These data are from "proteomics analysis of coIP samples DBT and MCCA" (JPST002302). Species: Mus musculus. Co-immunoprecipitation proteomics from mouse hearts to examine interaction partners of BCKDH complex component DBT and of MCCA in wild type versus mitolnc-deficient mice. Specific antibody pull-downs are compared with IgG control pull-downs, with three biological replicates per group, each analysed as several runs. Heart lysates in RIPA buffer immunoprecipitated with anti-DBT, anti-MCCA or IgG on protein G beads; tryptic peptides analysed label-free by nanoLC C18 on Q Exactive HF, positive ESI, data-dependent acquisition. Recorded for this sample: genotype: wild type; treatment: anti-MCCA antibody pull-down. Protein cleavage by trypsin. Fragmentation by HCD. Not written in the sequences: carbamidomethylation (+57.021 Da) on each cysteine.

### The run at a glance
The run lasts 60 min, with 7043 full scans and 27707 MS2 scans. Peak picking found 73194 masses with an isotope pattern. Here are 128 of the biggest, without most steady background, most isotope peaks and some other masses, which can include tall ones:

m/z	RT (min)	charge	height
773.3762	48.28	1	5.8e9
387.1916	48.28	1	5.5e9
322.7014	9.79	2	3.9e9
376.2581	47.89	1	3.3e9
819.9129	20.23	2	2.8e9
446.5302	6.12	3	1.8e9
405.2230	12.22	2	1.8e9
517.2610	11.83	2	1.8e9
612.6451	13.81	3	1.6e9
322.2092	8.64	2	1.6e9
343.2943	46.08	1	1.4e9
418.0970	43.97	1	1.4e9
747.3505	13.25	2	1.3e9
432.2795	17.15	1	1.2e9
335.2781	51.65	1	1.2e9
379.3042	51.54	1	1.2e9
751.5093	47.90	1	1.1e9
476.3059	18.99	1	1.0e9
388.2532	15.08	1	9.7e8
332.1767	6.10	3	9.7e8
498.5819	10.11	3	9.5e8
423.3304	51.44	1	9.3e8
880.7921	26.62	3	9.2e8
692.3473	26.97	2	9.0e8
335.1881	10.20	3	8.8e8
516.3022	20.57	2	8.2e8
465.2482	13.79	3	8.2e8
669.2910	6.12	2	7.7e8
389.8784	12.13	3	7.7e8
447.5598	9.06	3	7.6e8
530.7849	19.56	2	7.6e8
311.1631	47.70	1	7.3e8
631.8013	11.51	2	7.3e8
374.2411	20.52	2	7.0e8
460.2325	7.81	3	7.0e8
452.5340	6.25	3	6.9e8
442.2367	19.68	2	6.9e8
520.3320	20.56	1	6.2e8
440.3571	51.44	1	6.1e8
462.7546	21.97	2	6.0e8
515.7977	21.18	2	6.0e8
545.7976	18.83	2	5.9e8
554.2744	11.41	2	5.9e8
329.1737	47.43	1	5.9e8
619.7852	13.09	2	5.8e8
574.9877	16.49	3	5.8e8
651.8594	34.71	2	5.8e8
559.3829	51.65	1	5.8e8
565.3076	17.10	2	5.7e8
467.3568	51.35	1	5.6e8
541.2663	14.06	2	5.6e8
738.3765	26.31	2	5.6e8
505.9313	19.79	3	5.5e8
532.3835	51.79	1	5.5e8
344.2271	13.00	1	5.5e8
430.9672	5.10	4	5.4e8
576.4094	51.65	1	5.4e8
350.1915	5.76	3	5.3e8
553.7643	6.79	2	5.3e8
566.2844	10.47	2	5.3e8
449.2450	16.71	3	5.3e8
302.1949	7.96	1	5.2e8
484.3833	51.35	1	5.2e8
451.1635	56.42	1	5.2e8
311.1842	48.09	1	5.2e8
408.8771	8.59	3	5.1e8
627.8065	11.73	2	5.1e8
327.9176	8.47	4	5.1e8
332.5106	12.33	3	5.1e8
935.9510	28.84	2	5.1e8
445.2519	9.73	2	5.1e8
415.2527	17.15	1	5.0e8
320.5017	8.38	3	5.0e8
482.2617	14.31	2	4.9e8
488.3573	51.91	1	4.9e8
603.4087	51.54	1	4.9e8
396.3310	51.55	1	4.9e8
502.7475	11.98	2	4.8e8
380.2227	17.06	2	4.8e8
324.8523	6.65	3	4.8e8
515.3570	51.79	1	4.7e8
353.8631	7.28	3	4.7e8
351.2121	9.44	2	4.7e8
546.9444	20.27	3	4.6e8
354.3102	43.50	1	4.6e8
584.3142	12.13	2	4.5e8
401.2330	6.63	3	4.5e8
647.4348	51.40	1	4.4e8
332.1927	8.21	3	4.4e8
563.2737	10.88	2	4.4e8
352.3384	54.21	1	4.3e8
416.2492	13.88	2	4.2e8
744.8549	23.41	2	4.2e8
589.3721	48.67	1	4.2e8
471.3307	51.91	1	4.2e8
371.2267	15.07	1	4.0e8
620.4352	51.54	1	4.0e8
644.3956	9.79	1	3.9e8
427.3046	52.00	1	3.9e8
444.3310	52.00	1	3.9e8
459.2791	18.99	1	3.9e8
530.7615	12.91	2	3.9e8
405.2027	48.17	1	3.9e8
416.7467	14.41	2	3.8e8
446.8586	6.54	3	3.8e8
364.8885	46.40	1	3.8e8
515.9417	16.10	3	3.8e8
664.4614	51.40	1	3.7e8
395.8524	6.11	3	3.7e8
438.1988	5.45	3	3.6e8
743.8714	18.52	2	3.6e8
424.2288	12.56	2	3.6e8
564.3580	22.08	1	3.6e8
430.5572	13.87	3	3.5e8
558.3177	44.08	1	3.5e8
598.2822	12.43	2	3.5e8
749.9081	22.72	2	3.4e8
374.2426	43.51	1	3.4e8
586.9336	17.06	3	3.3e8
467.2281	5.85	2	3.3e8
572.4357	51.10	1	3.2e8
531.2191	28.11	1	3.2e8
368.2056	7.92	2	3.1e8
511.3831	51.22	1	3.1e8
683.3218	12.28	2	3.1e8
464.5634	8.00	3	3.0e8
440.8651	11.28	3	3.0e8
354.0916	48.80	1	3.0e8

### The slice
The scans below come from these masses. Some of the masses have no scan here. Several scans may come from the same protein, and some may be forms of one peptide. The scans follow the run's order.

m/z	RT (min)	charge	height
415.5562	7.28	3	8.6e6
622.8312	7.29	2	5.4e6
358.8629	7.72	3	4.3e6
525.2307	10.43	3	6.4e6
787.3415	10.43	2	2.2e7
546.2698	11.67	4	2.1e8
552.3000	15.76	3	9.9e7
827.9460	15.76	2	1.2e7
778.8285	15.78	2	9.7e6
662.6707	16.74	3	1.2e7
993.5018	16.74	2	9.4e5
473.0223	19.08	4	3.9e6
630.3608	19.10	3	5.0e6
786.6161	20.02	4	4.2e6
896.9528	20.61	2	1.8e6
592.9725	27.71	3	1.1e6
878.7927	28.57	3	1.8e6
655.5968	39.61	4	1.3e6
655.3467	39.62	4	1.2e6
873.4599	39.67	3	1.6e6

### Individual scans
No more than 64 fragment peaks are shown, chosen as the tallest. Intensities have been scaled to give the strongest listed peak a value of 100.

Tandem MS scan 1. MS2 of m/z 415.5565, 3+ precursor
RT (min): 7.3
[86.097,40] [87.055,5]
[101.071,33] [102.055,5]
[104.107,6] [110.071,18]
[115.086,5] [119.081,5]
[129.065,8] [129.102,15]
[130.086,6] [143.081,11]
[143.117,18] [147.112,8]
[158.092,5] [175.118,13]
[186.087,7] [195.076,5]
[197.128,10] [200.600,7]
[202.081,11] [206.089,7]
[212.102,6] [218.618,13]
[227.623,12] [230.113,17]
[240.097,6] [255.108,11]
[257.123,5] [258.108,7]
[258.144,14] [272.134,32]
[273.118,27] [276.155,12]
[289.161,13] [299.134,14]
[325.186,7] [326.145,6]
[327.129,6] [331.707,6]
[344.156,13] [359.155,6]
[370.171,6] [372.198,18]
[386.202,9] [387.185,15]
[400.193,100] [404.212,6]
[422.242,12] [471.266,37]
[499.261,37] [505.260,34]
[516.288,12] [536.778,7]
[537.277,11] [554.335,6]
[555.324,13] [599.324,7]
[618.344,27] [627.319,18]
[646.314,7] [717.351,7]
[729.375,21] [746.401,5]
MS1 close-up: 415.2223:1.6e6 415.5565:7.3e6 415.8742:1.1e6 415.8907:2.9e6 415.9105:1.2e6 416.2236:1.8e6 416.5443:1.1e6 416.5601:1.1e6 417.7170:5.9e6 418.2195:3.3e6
Possible identities:
* RDQVQITQEK (firm, 99%)
Assignments: 147.11 -> y(1); 276.16 -> y(2); 404.21 -> y(3); 505.26 -> y(4); 618.34 -> y(5); 746.40 -> y(6); 272.13 -> b(2); 400.19 -> b(3); 200.60 -> b(3) 2+; 499.26 -> b(4); 627.32 -> b(5); 129.10 -> y(1)-H2O; 130.09 -> y(1)-NH3; 258.14 -> y(2)-H2O; 386.20 -> y(3)-H2O; 387.19 -> y(3)-NH3; 729.38 -> y(6)-NH3; 255.11 -> b(2)-NH3; 372.20 -> a(3); 471.27 -> a(4); 599.32 -> a(5); 212.10 -> internal TQ-H2O; 230.11 -> internal TQ; 240.10 -> internal QE-H2O; 258.11 -> internal QE; 359.16 -> internal TQE; 86.10 -> imm L/I; 101.07 -> imm Q; 102.06 -> imm E

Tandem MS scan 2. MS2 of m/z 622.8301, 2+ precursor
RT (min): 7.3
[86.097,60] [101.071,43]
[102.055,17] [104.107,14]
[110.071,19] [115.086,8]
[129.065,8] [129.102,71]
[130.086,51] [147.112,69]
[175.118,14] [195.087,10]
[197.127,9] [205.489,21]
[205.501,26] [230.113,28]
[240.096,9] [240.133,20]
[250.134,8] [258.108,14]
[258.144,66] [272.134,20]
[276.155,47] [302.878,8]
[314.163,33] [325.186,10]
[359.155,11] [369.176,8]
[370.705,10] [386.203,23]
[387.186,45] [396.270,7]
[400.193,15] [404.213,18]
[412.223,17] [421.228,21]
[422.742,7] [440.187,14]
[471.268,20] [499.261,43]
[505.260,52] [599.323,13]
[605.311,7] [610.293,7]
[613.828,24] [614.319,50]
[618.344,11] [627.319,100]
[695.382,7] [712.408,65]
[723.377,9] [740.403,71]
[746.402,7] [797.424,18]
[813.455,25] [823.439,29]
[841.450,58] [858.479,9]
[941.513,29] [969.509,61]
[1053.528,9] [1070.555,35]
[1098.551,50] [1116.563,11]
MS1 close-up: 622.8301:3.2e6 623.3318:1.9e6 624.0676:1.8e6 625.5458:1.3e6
Same neutral mass as scan 1, at another charge and at about the same time. The peaks in common include that scan's b(4), b(5), y(1), y(2), y(3), y(4), y(5) and y(6).
Possible identities:
* RDQVQITQEK (firm, 99%)
Assignments: 147.11 -> y(1); 276.16 -> y(2); 404.21 -> y(3); 505.26 -> y(4); 618.34 -> y(5); 746.40 -> y(6); 272.13 -> b(2); 400.19 -> b(3); 499.26 -> b(4); 627.32 -> b(5); 314.16 -> b(5) 2+; 740.40 -> b(6); 370.71 -> b(6) 2+; 841.45 -> b(7); 421.23 -> b(7) 2+; 969.51 -> b(8); 1098.55 -> b(9); 129.10 -> y(1)-H2O; 130.09 -> y(1)-NH3; 258.14 -> y(2)-H2O; 386.20 -> y(3)-H2O; 387.19 -> y(3)-NH3; 610.29 -> b(5)-NH3; 723.38 -> b(6)-NH3; 823.44 -> b(7)-H2O; 412.22 -> b(7)-H2O 2+; 471.27 -> a(4); 599.32 -> a(5); 712.41 -> a(6); 813.46 -> a(7); 941.51 -> a(8); 1070.56 -> a(9); 613.83 -> p-H2O 2+; 614.32 -> p-NH3 2+; 230.11 -> internal TQ; 240.10 -> internal QE-H2O; 258.11 -> internal QE; 359.16 -> internal TQE; 86.10 -> imm L/I; 101.07 -> imm Q; 102.06 -> imm E

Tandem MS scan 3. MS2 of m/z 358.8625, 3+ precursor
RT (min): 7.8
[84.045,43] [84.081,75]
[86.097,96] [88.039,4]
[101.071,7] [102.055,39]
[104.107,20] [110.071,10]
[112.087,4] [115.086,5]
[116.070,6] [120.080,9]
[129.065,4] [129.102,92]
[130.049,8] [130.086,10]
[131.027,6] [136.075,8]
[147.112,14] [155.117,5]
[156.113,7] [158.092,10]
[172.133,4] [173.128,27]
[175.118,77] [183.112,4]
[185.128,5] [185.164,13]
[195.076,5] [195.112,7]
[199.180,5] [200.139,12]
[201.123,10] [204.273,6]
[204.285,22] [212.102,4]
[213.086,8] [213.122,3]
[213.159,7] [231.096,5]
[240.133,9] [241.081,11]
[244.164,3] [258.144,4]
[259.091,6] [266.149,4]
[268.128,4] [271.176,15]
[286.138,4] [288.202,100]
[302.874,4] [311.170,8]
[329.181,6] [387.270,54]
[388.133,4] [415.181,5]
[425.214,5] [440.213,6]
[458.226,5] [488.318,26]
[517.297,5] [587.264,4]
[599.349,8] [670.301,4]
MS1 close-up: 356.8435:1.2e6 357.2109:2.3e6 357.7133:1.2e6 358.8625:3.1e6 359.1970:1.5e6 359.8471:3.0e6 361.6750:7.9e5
Possible identities:
* AKEQ[Deamidated]ETVLR (firm, 99%)
Assignments: 175.12 -> y(1); 288.20 -> y(2); 387.27 -> y(3); 488.32 -> y(4); 200.14 -> b(2); 329.18 -> b(3); 458.23 -> b(4); 587.26 -> b(5); 158.09 -> y(1)-NH3; 271.18 -> y(2)-NH3; 599.35 -> y(5)-H2O; 183.11 -> b(2)-NH3; 311.17 -> b(3)-H2O; 440.21 -> b(4)-H2O; 670.30 -> b(6)-H2O; 173.13 -> internal TV-CO; 185.16 -> internal VL-CO; 201.12 -> internal TV; 213.09 -> internal ET-H2O; 213.16 -> internal VL; 231.10 -> internal ET; 240.13 -> internal KE-H2O; 241.08 -> internal EQ[Deamidated]-H2O; 258.14 -> internal KE; 259.09 -> internal EQ[Deamidated]; 388.13 -> internal EQ[Deamidated]E; 84.05 -> imm E-H2O; 84.08 -> imm K-NH3; 86.10 -> imm L/I; 102.06 -> imm E; 112.09 -> imm R-NH3

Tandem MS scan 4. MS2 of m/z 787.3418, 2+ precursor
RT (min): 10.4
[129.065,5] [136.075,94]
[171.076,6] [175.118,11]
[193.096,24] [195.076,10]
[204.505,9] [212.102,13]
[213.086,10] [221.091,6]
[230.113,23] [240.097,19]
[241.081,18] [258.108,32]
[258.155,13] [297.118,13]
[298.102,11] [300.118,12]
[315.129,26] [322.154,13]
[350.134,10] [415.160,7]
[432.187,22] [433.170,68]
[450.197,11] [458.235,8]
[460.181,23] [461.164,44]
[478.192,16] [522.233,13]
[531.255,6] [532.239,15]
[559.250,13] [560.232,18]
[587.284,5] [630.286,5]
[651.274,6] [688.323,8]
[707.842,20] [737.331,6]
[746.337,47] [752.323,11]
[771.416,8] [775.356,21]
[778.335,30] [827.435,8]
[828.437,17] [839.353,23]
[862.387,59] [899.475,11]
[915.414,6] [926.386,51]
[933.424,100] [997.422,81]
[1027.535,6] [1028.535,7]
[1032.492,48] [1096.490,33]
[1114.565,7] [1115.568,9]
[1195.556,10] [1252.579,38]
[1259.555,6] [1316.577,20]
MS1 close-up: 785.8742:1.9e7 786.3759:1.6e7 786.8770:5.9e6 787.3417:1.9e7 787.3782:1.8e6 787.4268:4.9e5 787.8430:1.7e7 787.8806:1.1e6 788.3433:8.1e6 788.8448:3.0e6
Possible identities:
* QEGYVASSTEAEM[Oxidation]R (firm, 99%)
Assignments: 175.12 -> y(1); 322.15 -> y(2); 522.23 -> y(4); 651.27 -> y(5); 752.32 -> y(6); 839.35 -> y(7); 926.39 -> y(8); 997.42 -> y(9); 1096.49 -> y(10); 1259.56 -> y(11); 630.29 -> y(11) 2+; 1316.58 -> y(12); 258.11 -> b(2); 315.13 -> b(3); 478.19 -> b(4); 258.16 -> y(2)-CH4SO; 458.24 -> y(4)-CH4SO; 688.32 -> y(6)-CH4SO; 775.36 -> y(7)-CH4SO; 862.39 -> y(8)-CH4SO; 933.42 -> y(9)-CH4SO; 1032.49 -> y(10)-CH4SO; 1195.56 -> y(11)-CH4SO; 1252.58 -> y(12)-CH4SO; 240.10 -> b(2)-H2O; 241.08 -> b(2)-NH3; 297.12 -> b(3)-H2O; 298.10 -> b(3)-NH3; 460.18 -> b(4)-H2O; 461.16 -> b(4)-NH3; 559.25 -> b(5)-H2O; 560.23 -> b(5)-NH3; 230.11 -> a(2); 450.20 -> a(4); 778.34 -> p-H2O 2+; 193.10 -> internal GY-CO; 221.09 -> internal GY; 350.13 -> internal EGY; 136.08 -> imm Y

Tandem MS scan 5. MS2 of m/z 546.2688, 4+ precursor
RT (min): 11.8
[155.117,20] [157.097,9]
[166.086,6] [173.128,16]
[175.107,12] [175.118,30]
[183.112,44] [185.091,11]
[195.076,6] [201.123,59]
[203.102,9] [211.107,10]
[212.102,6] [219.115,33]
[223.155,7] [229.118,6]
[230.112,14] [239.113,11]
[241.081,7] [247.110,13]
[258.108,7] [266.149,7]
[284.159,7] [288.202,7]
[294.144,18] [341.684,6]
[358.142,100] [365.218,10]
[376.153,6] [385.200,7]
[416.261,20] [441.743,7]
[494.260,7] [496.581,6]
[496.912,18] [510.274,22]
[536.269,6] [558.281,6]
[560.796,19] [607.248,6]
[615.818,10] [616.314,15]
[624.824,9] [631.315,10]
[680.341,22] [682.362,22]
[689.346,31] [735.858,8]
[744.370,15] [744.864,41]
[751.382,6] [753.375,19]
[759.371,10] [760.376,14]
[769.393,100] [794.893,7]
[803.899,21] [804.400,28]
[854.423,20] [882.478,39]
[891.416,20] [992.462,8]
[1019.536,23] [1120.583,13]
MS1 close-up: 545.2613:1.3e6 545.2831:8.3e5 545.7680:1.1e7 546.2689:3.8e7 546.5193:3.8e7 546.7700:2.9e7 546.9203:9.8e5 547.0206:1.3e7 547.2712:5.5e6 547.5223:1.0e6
Possible identities:
* EVM[Oxidation]VTTQEQTHISHEQIR (firm, 99%)
Assignments: 175.12 -> y(1); 288.20 -> y(2); 416.26 -> y(3); 682.36 -> y(5); 341.68 -> y(5) 2+; 769.39 -> y(6); 385.20 -> y(6) 2+; 882.48 -> y(7); 441.74 -> y(7) 2+; 1019.54 -> y(8); 510.27 -> y(8) 2+; 1120.58 -> y(9); 560.80 -> y(9) 2+; 624.82 -> y(10) 2+; 689.35 -> y(11) 2+; 753.38 -> y(12) 2+; 803.90 -> y(13) 2+; 536.27 -> y(13) 3+; 854.42 -> y(14) 2+; 229.12 -> b(2); 376.15 -> b(3); 751.38 -> y(6)-H2O; 615.82 -> y(10)-H2O 2+; 616.31 -> y(10)-NH3 2+; 680.34 -> y(11)-H2O 2+; 744.37 -> y(12)-H2O 2+; 744.86 -> y(12)-NH3 2+; 794.89 -> y(13)-H2O 2+; 211.11 -> b(2)-H2O; 358.14 -> b(3)-H2O; 201.12 -> a(2); 175.11 -> internal TT-CO; 185.09 -> internal TT-H2O; 203.10 -> internal TT; 212.10 -> internal TQ-H2O; 219.12 -> internal VM[Oxidation]-CO; 230.11 -> internal TQ; 239.11 -> internal TH; 247.11 -> internal VM[Oxidation]; 258.11 -> internal QE; 804.40 -> y(13) 2+ 13C

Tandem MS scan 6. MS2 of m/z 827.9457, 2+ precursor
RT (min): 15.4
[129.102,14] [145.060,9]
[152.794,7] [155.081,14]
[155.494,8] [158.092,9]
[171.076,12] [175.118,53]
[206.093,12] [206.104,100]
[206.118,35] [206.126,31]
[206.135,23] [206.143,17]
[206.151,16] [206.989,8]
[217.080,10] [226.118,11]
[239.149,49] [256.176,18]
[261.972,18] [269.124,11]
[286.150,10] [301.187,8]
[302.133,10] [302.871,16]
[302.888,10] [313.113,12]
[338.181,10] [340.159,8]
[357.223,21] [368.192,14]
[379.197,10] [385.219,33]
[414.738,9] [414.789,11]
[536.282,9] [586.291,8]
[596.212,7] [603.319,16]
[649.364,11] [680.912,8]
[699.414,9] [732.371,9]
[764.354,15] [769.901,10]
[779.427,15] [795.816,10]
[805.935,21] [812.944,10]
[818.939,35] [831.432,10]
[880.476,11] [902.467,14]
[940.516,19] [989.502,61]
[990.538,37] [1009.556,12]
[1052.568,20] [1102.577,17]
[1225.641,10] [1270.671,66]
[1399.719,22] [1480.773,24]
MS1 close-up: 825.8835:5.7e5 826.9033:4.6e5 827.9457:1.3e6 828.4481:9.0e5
Possible identities:
* VREPAISAVEQTAQR (firm, 99%)
Assignments: 175.12 -> y(1); 603.32 -> y(5); 732.37 -> y(6); 831.43 -> y(7); 902.47 -> y(8); 989.50 -> y(9); 1102.58 -> y(10); 1270.67 -> y(12); 1399.72 -> y(13); 256.18 -> b(2); 385.22 -> b(3); 1052.57 -> b(10); 1480.77 -> b(14); 158.09 -> y(1)-NH3; 286.15 -> y(2)-NH3; 586.29 -> y(5)-NH3; 769.90 -> y(14)-NH3 2+; 239.15 -> b(2)-NH3; 368.19 -> b(3)-NH3; 536.28 -> b(5)-NH3; 649.36 -> b(6)-NH3; 357.22 -> a(3); 818.94 -> p-H2O 2+

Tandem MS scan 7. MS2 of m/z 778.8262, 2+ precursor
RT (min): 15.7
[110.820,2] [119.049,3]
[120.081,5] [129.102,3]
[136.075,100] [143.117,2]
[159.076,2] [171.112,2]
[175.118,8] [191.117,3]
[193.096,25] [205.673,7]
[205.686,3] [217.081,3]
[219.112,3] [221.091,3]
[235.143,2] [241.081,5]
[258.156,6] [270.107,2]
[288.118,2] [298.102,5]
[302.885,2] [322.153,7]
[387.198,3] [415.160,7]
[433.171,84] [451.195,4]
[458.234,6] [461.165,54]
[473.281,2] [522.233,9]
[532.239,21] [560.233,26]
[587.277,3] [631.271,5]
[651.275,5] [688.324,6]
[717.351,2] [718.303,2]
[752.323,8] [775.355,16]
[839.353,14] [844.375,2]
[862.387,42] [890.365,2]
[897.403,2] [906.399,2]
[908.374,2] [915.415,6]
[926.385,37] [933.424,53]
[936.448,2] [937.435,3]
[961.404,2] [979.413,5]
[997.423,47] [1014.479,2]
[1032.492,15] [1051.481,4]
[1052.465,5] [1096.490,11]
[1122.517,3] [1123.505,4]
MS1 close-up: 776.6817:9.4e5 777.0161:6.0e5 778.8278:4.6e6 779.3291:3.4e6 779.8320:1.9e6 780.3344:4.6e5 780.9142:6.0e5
Compared with scan 4, the neutral mass is about 17.03 Da lighter. Shared peaks include scan 4's y(2), y(4), y(5), y(6), y(7), y(8), y(9) and y(10). Shifted by that mass: that scan's b(2) to 241.08, b(3) to 298.10, b(4) to 461.17.
Possible identities:
* [Gln->pyro-Glu]-QEGYVASSTEAEM[Oxidation]R (firm, 99%)
Assignments: 175.12 -> y(1); 322.15 -> y(2); 451.20 -> y(3); 522.23 -> y(4); 651.28 -> y(5); 752.32 -> y(6); 839.35 -> y(7); 926.39 -> y(8); 997.42 -> y(9); 1096.49 -> y(10); 241.08 -> b(2); 298.10 -> b(3); 461.17 -> b(4); 560.23 -> b(5); 631.27 -> b(6); 718.30 -> b(7); 258.16 -> y(2)-CH4SO; 387.20 -> y(3)-CH4SO; 458.23 -> y(4)-CH4SO; 587.28 -> y(5)-CH4SO; 688.32 -> y(6)-CH4SO; 775.36 -> y(7)-CH4SO; 862.39 -> y(8)-CH4SO; 908.37 -> y(8)-H2O; 933.42 -> y(9)-CH4SO; 979.41 -> y(9)-H2O; 1032.49 -> y(10)-CH4SO; 270.11 -> a(3); 433.17 -> a(4); 532.24 -> a(5); 143.12 -> internal VA-CO; 159.08 -> internal AS; 171.11 -> internal VA; 193.10 -> internal GY-CO; 221.09 -> internal GY; 136.08 -> imm Y

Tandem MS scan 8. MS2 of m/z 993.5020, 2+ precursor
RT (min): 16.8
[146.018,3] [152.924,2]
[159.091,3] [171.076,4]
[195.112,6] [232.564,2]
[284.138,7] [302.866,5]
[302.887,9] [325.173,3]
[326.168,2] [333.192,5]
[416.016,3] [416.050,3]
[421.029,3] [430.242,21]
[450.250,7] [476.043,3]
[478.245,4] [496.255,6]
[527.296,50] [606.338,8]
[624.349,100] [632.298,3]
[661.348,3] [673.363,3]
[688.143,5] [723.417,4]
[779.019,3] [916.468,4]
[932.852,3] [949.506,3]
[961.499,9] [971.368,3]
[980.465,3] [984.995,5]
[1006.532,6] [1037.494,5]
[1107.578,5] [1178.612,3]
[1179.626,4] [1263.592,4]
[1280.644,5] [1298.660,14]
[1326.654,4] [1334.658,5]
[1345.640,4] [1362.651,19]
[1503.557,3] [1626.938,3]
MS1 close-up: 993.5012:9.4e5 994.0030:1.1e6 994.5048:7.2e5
Possible identities:
* KTQTTTM[Oxidation]ATGPEVPPPWK (firm, 99%)
Assignments: 333.19 -> y(2); 430.24 -> y(3); 527.30 -> y(4); 624.35 -> y(5); 723.42 -> y(6); 949.51 -> y(8); 1006.53 -> y(9); 1107.58 -> y(10); 1178.61 -> y(11); 661.35 -> b(6); 980.47 -> b(9); 1037.49 -> b(10); 1263.59 -> b(12); 632.30 -> b(12) 2+; 1362.65 -> b(13); 916.47 -> b(9)-CH4SO; 1298.66 -> b(13)-CH4SO; 1345.64 -> b(13)-NH3; 1334.66 -> a(13); 961.50 -> p-CH4SO 2+; 985.00 -> p-NH3 2+; 195.11 -> internal PP; 284.14 -> internal PW; 326.17 -> internal PEV; 478.25 -> internal PPPW; 159.09 -> imm W

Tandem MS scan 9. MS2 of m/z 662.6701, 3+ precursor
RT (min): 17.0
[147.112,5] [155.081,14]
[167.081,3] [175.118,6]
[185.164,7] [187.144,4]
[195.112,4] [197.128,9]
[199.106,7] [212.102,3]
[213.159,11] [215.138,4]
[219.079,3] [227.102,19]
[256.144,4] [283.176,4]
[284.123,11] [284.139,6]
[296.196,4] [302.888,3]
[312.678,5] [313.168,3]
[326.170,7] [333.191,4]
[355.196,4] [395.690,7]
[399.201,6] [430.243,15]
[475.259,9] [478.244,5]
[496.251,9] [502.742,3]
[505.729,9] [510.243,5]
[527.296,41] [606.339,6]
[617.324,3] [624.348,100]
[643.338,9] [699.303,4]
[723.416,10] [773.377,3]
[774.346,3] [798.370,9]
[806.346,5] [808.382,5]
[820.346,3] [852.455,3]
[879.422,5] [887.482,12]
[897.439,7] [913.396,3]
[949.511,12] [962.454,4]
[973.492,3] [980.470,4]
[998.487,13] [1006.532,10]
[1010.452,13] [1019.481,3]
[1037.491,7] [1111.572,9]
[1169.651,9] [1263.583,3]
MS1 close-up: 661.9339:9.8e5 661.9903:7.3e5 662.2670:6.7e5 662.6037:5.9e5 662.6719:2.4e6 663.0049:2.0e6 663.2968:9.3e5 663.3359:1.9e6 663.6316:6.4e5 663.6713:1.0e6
Same neutral mass as scan 8, in a different charge state and at about the same time. Recurring here: that scan's b(12), y(2), y(3), y(4), y(5), y(6), y(8) and y(9).
Possible identities:
* KTQTTTM[Oxidation]ATGPEVPPPWK (firm, 99%)
Assignments: 147.11 -> y(1); 333.19 -> y(2); 430.24 -> y(3); 527.30 -> y(4); 624.35 -> y(5); 312.68 -> y(5) 2+; 723.42 -> y(6); 852.46 -> y(7); 949.51 -> y(8); 475.26 -> y(8) 2+; 1006.53 -> y(9); 808.38 -> b(7); 879.42 -> b(8); 980.47 -> b(9); 1037.49 -> b(10); 1263.58 -> b(12); 643.34 -> b(6)-H2O; 395.69 -> b(7)-H2O 2+; 962.45 -> b(9)-H2O; 973.49 -> b(10)-CH4SO; 1019.48 -> b(10)-H2O; 510.24 -> b(10)-H2O 2+; 155.08 -> internal GP; 195.11 -> internal PP; 197.13 -> internal VP; 199.11 -> internal PE-CO; 219.08 -> internal M[Oxidation]A; 227.10 -> internal PE; 256.14 -> internal PW-CO; 284.12 -> internal GPE; 284.14 -> internal PW; 326.17 -> internal PEV; 478.24 -> internal PPPW; 617.32 -> internal PEVPPP

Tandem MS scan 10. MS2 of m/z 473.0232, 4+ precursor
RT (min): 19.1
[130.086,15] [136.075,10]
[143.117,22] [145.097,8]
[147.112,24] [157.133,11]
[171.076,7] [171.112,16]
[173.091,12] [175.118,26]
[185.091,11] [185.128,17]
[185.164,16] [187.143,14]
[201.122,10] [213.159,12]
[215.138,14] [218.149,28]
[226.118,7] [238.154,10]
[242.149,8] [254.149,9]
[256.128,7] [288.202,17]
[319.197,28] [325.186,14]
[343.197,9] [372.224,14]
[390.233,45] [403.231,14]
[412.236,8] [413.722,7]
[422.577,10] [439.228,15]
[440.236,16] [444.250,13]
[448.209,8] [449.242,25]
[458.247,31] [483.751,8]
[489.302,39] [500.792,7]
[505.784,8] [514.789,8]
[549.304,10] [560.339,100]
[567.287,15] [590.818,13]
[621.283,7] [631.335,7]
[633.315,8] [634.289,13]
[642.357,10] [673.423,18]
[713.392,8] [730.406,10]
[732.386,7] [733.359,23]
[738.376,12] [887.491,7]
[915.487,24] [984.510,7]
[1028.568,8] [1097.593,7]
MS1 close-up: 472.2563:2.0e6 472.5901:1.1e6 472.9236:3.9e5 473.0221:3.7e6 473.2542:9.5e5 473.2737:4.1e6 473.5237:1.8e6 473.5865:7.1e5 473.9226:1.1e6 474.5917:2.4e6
Possible identities:
* RKEVETTALSTIAVATAK (firm, 99%)
Assignments: 147.11 -> y(1); 218.15 -> y(2); 319.20 -> y(3); 390.23 -> y(4); 489.30 -> y(5); 560.34 -> y(6); 673.42 -> y(7); 642.36 -> b(5); 915.49 -> b(8); 458.25 -> b(8) 2+; 1028.57 -> b(9); 514.79 -> b(9) 2+; 130.09 -> y(1)-NH3; 201.12 -> y(2)-NH3; 372.22 -> y(4)-H2O; 413.72 -> b(7)-H2O 2+; 449.24 -> b(8)-H2O 2+; 505.78 -> b(9)-H2O 2+; 1097.59 -> b(10)-H2O; 549.30 -> b(10)-H2O 2+; 887.49 -> a(8); 143.12 -> internal AV-CO; 145.10 -> internal TA-CO; 157.13 -> internal AL-CO; 171.11 -> internal AV; 173.09 -> internal TA; 185.13 -> internal AL; 187.14 -> internal TI-CO; 215.14 -> internal TI; 242.15 -> internal AVA; 343.20 -> internal AVAT

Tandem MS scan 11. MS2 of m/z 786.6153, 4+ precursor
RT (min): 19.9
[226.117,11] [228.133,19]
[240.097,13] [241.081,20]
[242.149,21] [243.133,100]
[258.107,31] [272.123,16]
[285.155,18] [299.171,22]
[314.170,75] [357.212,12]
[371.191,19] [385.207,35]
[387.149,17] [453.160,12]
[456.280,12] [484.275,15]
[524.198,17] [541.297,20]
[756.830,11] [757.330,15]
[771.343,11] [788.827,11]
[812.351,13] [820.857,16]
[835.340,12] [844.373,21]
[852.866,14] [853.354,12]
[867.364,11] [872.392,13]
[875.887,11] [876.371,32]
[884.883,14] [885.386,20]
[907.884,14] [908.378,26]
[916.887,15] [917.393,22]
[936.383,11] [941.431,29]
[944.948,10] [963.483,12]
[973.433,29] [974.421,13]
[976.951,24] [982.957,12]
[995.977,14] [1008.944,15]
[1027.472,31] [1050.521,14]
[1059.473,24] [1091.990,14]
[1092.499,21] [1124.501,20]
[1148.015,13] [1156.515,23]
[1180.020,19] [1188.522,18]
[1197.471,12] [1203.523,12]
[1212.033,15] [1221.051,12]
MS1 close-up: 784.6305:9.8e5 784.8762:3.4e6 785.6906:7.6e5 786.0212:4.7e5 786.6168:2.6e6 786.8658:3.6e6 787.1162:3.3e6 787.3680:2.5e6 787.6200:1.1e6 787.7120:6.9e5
Possible identities:
* LEAAVGVQEETAIQQDQM[Oxidation]HLTHEQM[Dioxidation]MK (tentative, 45%)
* LEAAVGVQEETAIQQDQM[Oxidation]HLTHEQMM[Dioxidation]K (tentative, 40%)
The peaks do not settle the modification site.
Assignments (best match): 835.34 -> y(6); 936.38 -> y(7); 788.83 -> y(12) 2+; 852.87 -> y(13) 2+; 916.89 -> y(14) 2+; 973.43 -> y(15) 2+; 1008.94 -> y(16) 2+; 1059.47 -> y(17) 2+; 1188.52 -> y(19) 2+; 243.13 -> b(2); 314.17 -> b(3); 385.21 -> b(4); 484.28 -> b(5); 541.30 -> b(6); 756.83 -> y(12)-CH4SO 2+; 820.86 -> y(13)-CH4SO 2+; 884.88 -> y(14)-CH4SO 2+; 907.88 -> y(14)-H2O 2+; 908.38 -> y(14)-NH3 2+; 941.43 -> y(15)-CH4SO 2+; 976.95 -> y(16)-CH4SO 2+; 1027.47 -> y(17)-CH4SO 2+; 1156.52 -> y(19)-CH4SO 2+; 357.21 -> a(4); 456.28 -> a(5); 228.13 -> internal AVG; 242.15 -> internal AAV; 272.12 -> internal EAA; 285.16 -> internal GVQ; 299.17 -> internal AAVG; 371.19 -> internal EAAV; 387.15 -> internal QEE; 757.33 -> y(12)-CH4SO 2+ 13C; 885.39 -> y(14)-CH4SO 2+ 13C; 917.39 -> y(14) 2+ 13C

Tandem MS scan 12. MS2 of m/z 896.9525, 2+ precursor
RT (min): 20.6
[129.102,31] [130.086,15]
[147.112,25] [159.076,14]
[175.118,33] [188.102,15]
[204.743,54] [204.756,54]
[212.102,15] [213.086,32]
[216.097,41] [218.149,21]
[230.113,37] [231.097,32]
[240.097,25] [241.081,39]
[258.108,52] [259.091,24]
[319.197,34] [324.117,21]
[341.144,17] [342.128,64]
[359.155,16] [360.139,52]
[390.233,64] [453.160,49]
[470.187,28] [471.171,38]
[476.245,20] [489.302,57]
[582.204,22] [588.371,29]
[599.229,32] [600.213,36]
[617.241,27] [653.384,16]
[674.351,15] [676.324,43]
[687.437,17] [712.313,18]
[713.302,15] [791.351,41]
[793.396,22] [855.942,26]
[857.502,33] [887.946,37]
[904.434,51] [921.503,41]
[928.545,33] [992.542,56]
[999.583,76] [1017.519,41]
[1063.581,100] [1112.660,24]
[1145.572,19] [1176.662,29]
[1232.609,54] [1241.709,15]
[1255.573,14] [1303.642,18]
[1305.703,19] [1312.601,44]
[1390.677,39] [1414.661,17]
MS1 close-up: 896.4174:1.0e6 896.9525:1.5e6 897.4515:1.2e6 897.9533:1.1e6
Possible identities:
* QETEEIAASM[Oxidation]VVVATAK (firm, 99%)
Assignments: 147.11 -> y(1); 218.15 -> y(2); 319.20 -> y(3); 390.23 -> y(4); 489.30 -> y(5); 588.37 -> y(6); 687.44 -> y(7); 921.50 -> y(9); 992.54 -> y(10); 1063.58 -> y(11); 1176.66 -> y(12); 1305.70 -> y(13); 258.11 -> b(2); 359.16 -> b(3); 617.24 -> b(5); 129.10 -> y(1)-H2O; 130.09 -> y(1)-NH3; 857.50 -> y(9)-CH4SO; 928.55 -> y(10)-CH4SO; 999.58 -> y(11)-CH4SO; 1112.66 -> y(12)-CH4SO; 1241.71 -> y(13)-CH4SO; 240.10 -> b(2)-H2O; 241.08 -> b(2)-NH3; 341.14 -> b(3)-H2O; 342.13 -> b(3)-NH3; 470.19 -> b(4)-H2O; 471.17 -> b(4)-NH3; 599.23 -> b(5)-H2O; 600.21 -> b(5)-NH3; 712.31 -> b(6)-H2O; 713.30 -> b(6)-NH3; 230.11 -> a(2); 887.95 -> p-H2O 2+; 159.08 -> internal AS; 213.09 -> internal ET-H2O; 231.10 -> internal ET; 259.09 -> internal EE; 360.14 -> internal ETE

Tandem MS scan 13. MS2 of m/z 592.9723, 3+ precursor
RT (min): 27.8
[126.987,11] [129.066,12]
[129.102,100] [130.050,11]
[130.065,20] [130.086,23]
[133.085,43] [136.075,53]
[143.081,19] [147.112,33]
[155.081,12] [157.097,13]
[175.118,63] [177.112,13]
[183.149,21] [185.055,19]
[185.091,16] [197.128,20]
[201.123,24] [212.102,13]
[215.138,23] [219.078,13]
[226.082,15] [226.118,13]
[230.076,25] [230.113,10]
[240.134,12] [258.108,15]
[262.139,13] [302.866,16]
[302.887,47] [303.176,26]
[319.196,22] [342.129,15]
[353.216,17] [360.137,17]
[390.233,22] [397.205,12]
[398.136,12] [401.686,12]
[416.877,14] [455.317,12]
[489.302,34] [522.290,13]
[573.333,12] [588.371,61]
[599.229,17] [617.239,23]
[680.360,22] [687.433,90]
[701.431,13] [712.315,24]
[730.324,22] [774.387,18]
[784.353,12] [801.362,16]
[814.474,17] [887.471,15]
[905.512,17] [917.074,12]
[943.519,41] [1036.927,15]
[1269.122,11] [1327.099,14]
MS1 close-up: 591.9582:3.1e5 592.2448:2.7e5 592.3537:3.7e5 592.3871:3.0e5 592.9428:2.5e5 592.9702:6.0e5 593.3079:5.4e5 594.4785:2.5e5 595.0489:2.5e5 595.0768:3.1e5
Compared with scan 12, this peptide measures about 16.00 Da lighter. Recurring here: scan 12's b(2), b(5), y(1), y(3), y(4), y(5), y(6) and y(7). Shifted by that mass: that scan's y(9) to 905.51.
Possible identities:
* QETEEIAASMVVVATAK (firm, 99%)
Assignments: 147.11 -> y(1); 319.20 -> y(3); 390.23 -> y(4); 489.30 -> y(5); 588.37 -> y(6); 687.43 -> y(7); 905.51 -> y(9); 258.11 -> b(2); 617.24 -> b(5); 730.32 -> b(6); 801.36 -> b(7); 129.10 -> y(1)-H2O; 130.09 -> y(1)-NH3; 201.12 -> y(2)-NH3; 342.13 -> b(3)-NH3; 599.23 -> b(5)-H2O; 712.32 -> b(6)-H2O; 230.11 -> a(2); 360.14 -> internal ETE

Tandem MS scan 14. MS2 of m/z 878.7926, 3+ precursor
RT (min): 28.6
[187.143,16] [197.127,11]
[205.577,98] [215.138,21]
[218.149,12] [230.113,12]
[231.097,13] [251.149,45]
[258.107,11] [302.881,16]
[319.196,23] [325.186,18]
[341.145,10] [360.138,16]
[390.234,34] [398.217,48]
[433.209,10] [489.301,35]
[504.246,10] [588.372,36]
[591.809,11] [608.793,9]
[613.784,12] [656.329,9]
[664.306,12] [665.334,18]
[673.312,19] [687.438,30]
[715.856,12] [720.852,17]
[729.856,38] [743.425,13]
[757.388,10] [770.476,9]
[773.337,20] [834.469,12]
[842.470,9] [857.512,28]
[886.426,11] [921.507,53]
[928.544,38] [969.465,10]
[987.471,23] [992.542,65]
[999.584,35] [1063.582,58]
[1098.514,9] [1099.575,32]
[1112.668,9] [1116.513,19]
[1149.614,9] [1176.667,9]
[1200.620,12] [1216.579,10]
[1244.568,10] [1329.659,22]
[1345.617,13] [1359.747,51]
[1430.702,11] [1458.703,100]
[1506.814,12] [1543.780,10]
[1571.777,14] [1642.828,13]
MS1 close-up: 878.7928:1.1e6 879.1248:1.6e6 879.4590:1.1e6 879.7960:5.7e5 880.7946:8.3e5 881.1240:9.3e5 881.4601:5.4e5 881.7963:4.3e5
Relative to scan 12, the neutral mass is about 841.47 Da heavier. The peaks in common include scan 12's y(4), y(5), y(6), y(7), y(9), y(10), y(11) and y(12). Shifted by that mass: scan 12's b(2) to 1099.58 (b(9) here), b(3) to 1200.62 (b(10) here), b(5) to 1458.70 (b(12) here).
Possible identities:
* ITQETIRQETEEIAASM[Oxidation]VVVATAK (firm, 99%)
Assignments: 218.15 -> y(2); 319.20 -> y(3); 390.23 -> y(4); 489.30 -> y(5); 588.37 -> y(6); 687.44 -> y(7); 834.47 -> y(8); 921.51 -> y(9); 992.54 -> y(10); 1063.58 -> y(11); 1176.67 -> y(12); 215.14 -> b(2); 842.47 -> b(7); 1099.58 -> b(9); 1200.62 -> b(10); 1329.66 -> b(11); 665.33 -> b(11) 2+; 1458.70 -> b(12); 729.86 -> b(12) 2+; 1571.78 -> b(13); 1642.83 -> b(14); 770.48 -> y(8)-CH4SO; 857.51 -> y(9)-CH4SO; 928.54 -> y(10)-CH4SO; 999.58 -> y(11)-CH4SO; 1112.67 -> y(12)-CH4SO; 197.13 -> b(2)-H2O; 325.19 -> b(3)-H2O; 591.81 -> b(10)-H2O 2+; 656.33 -> b(11)-H2O 2+; 720.85 -> b(12)-H2O 2+; 187.14 -> a(2); 1430.70 -> a(12); 230.11 -> internal TQ; 231.10 -> internal ET; 258.11 -> internal QE; 360.14 -> internal ETE; 433.21 -> internal SM[Oxidation]VV

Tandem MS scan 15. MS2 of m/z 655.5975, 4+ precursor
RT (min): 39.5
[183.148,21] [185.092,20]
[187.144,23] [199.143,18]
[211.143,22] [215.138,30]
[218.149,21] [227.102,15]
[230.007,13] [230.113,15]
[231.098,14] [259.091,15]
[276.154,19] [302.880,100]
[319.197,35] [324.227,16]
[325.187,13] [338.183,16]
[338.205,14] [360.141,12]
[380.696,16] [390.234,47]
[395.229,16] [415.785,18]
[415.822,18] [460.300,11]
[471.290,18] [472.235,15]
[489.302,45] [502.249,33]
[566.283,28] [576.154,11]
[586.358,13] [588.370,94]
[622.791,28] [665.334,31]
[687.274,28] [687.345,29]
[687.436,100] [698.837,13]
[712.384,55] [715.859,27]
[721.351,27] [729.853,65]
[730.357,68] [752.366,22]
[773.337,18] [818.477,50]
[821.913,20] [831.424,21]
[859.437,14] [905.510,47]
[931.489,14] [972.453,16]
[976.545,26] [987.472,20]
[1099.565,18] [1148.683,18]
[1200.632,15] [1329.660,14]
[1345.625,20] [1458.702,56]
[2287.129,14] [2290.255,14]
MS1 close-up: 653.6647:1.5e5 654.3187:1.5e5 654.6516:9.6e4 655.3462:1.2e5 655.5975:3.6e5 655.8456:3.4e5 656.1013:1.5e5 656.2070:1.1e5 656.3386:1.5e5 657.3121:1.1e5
Possible identities:
* ITQETIRQETEEIAASMVVVATAK picked at isotope +1 (firm, 99%)
Assignments: 218.15 -> y(2); 319.20 -> y(3); 390.23 -> y(4); 489.30 -> y(5); 588.37 -> y(6); 687.44 -> y(7); 818.48 -> y(8); 905.51 -> y(9); 976.55 -> y(10); 215.14 -> b(2); 472.24 -> b(4); 1099.57 -> b(9); 1329.66 -> b(11); 665.33 -> b(11) 2+; 1458.70 -> b(12); 729.85 -> b(12) 2+; 821.91 -> b(14) 2+; 471.29 -> y(5)-H2O; 325.19 -> b(3)-H2O; 187.14 -> a(2); 199.14 -> internal VV; 230.11 -> internal TQ; 231.10 -> internal ET; 259.09 -> internal EE; 360.14 -> internal ETE; 730.36 -> b(12) 2+ 13C

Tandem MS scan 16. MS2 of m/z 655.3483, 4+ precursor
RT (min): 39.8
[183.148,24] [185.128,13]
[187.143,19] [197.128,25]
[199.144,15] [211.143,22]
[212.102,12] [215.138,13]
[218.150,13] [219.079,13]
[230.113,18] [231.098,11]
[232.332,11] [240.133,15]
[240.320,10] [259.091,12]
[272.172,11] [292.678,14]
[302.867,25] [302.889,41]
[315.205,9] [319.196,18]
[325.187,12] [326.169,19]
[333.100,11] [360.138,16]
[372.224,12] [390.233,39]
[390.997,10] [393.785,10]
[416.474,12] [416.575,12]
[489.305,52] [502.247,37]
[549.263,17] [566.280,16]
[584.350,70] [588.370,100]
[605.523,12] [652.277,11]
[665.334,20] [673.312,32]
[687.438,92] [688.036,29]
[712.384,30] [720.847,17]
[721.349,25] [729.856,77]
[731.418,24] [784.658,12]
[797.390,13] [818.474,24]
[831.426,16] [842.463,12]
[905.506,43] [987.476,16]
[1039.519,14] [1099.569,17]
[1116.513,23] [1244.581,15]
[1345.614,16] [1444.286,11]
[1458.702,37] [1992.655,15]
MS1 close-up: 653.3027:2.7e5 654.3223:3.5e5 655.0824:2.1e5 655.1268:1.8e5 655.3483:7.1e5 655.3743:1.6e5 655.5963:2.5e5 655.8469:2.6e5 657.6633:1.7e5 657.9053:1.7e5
Relative to scan 14, the neutral mass is about 15.99 Da lighter. Recurring here: scan 14's b(12), b(12) 2+, y(2), y(3), y(4), y(5), y(6) and y(7). Moved by the same mass: scan 14's y(8) to 818.47, y(9) to 905.51.
Possible identities:
* ITQETIRQETEEIAASMVVVATAK (firm, 99%)
Assignments: 218.15 -> y(2); 319.20 -> y(3); 390.23 -> y(4); 489.31 -> y(5); 588.37 -> y(6); 687.44 -> y(7); 818.47 -> y(8); 905.51 -> y(9); 215.14 -> b(2); 842.46 -> b(7); 1099.57 -> b(9); 665.33 -> b(11) 2+; 1458.70 -> b(12); 729.86 -> b(12) 2+; 372.22 -> y(4)-H2O; 197.13 -> b(2)-H2O; 325.19 -> b(3)-H2O; 326.17 -> b(3)-NH3; 720.85 -> b(12)-H2O 2+; 721.35 -> b(12)-NH3 2+; 187.14 -> a(2); 315.21 -> a(3); 185.13 -> internal IA; 199.14 -> internal VV; 212.10 -> internal TQ-H2O; 219.08 -> internal SM; 230.11 -> internal TQ; 231.10 -> internal ET; 259.09 -> internal EE; 360.14 -> internal ETE

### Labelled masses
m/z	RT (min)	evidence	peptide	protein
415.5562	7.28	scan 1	RDQVQITQEK	Ttn
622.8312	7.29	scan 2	RDQVQITQEK	Ttn
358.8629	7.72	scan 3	AKEQ[Deamidated]ETVLR	Ttn
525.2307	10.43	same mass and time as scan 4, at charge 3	QEGYVASSTEAEM[Oxidation]R	Ttn
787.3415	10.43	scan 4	QEGYVASSTEAEM[Oxidation]R	Ttn
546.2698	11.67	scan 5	EVM[Oxidation]VTTQEQTHISHEQIR	Ttn
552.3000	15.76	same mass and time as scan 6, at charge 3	VREPAISAVEQTAQR	Ttn
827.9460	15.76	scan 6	VREPAISAVEQTAQR	Ttn
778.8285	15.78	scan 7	[Gln->pyro-Glu]-QEGYVASSTEAEM[Oxidation]R	Ttn
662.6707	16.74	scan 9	KTQTTTM[Oxidation]ATGPEVPPPWK	Ttn
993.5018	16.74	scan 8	KTQTTTM[Oxidation]ATGPEVPPPWK	Ttn
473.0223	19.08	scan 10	RKEVETTALSTIAVATAK	Ttn
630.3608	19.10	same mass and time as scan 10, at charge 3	RKEVETTALSTIAVATAK	Ttn
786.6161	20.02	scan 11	LEAAVGVQEETAIQQDQM[Oxidation]HLTHEQM[Dioxidation]MK (site uncertain)	Ttn
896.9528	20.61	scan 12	QETEEIAASM[Oxidation]VVVATAK	Ttn
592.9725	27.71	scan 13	QETEEIAASMVVVATAK	Ttn
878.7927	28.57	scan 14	ITQETIRQETEEIAASM[Oxidation]VVVATAK	Ttn
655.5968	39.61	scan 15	ITQETIRQETEEIAASMVVVATAK picked at isotope +1	Ttn
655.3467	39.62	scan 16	ITQETIRQETEEIAASMVVVATAK	Ttn
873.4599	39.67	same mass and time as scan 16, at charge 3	ITQETIRQETEEIAASMVVVATAK	Ttn

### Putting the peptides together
- Scans 1, 2, 3, 4, 5, 6, 7, 8, 9, 10, 11, 12, 13, 14, 15 and 16: 10 peptides of Titin (Ttn, A2ASS6). These scans cover residues 328-359, 437-451, 496-513, 551-574, 578-604, 638-647 and 649-675 of its 35213 residues.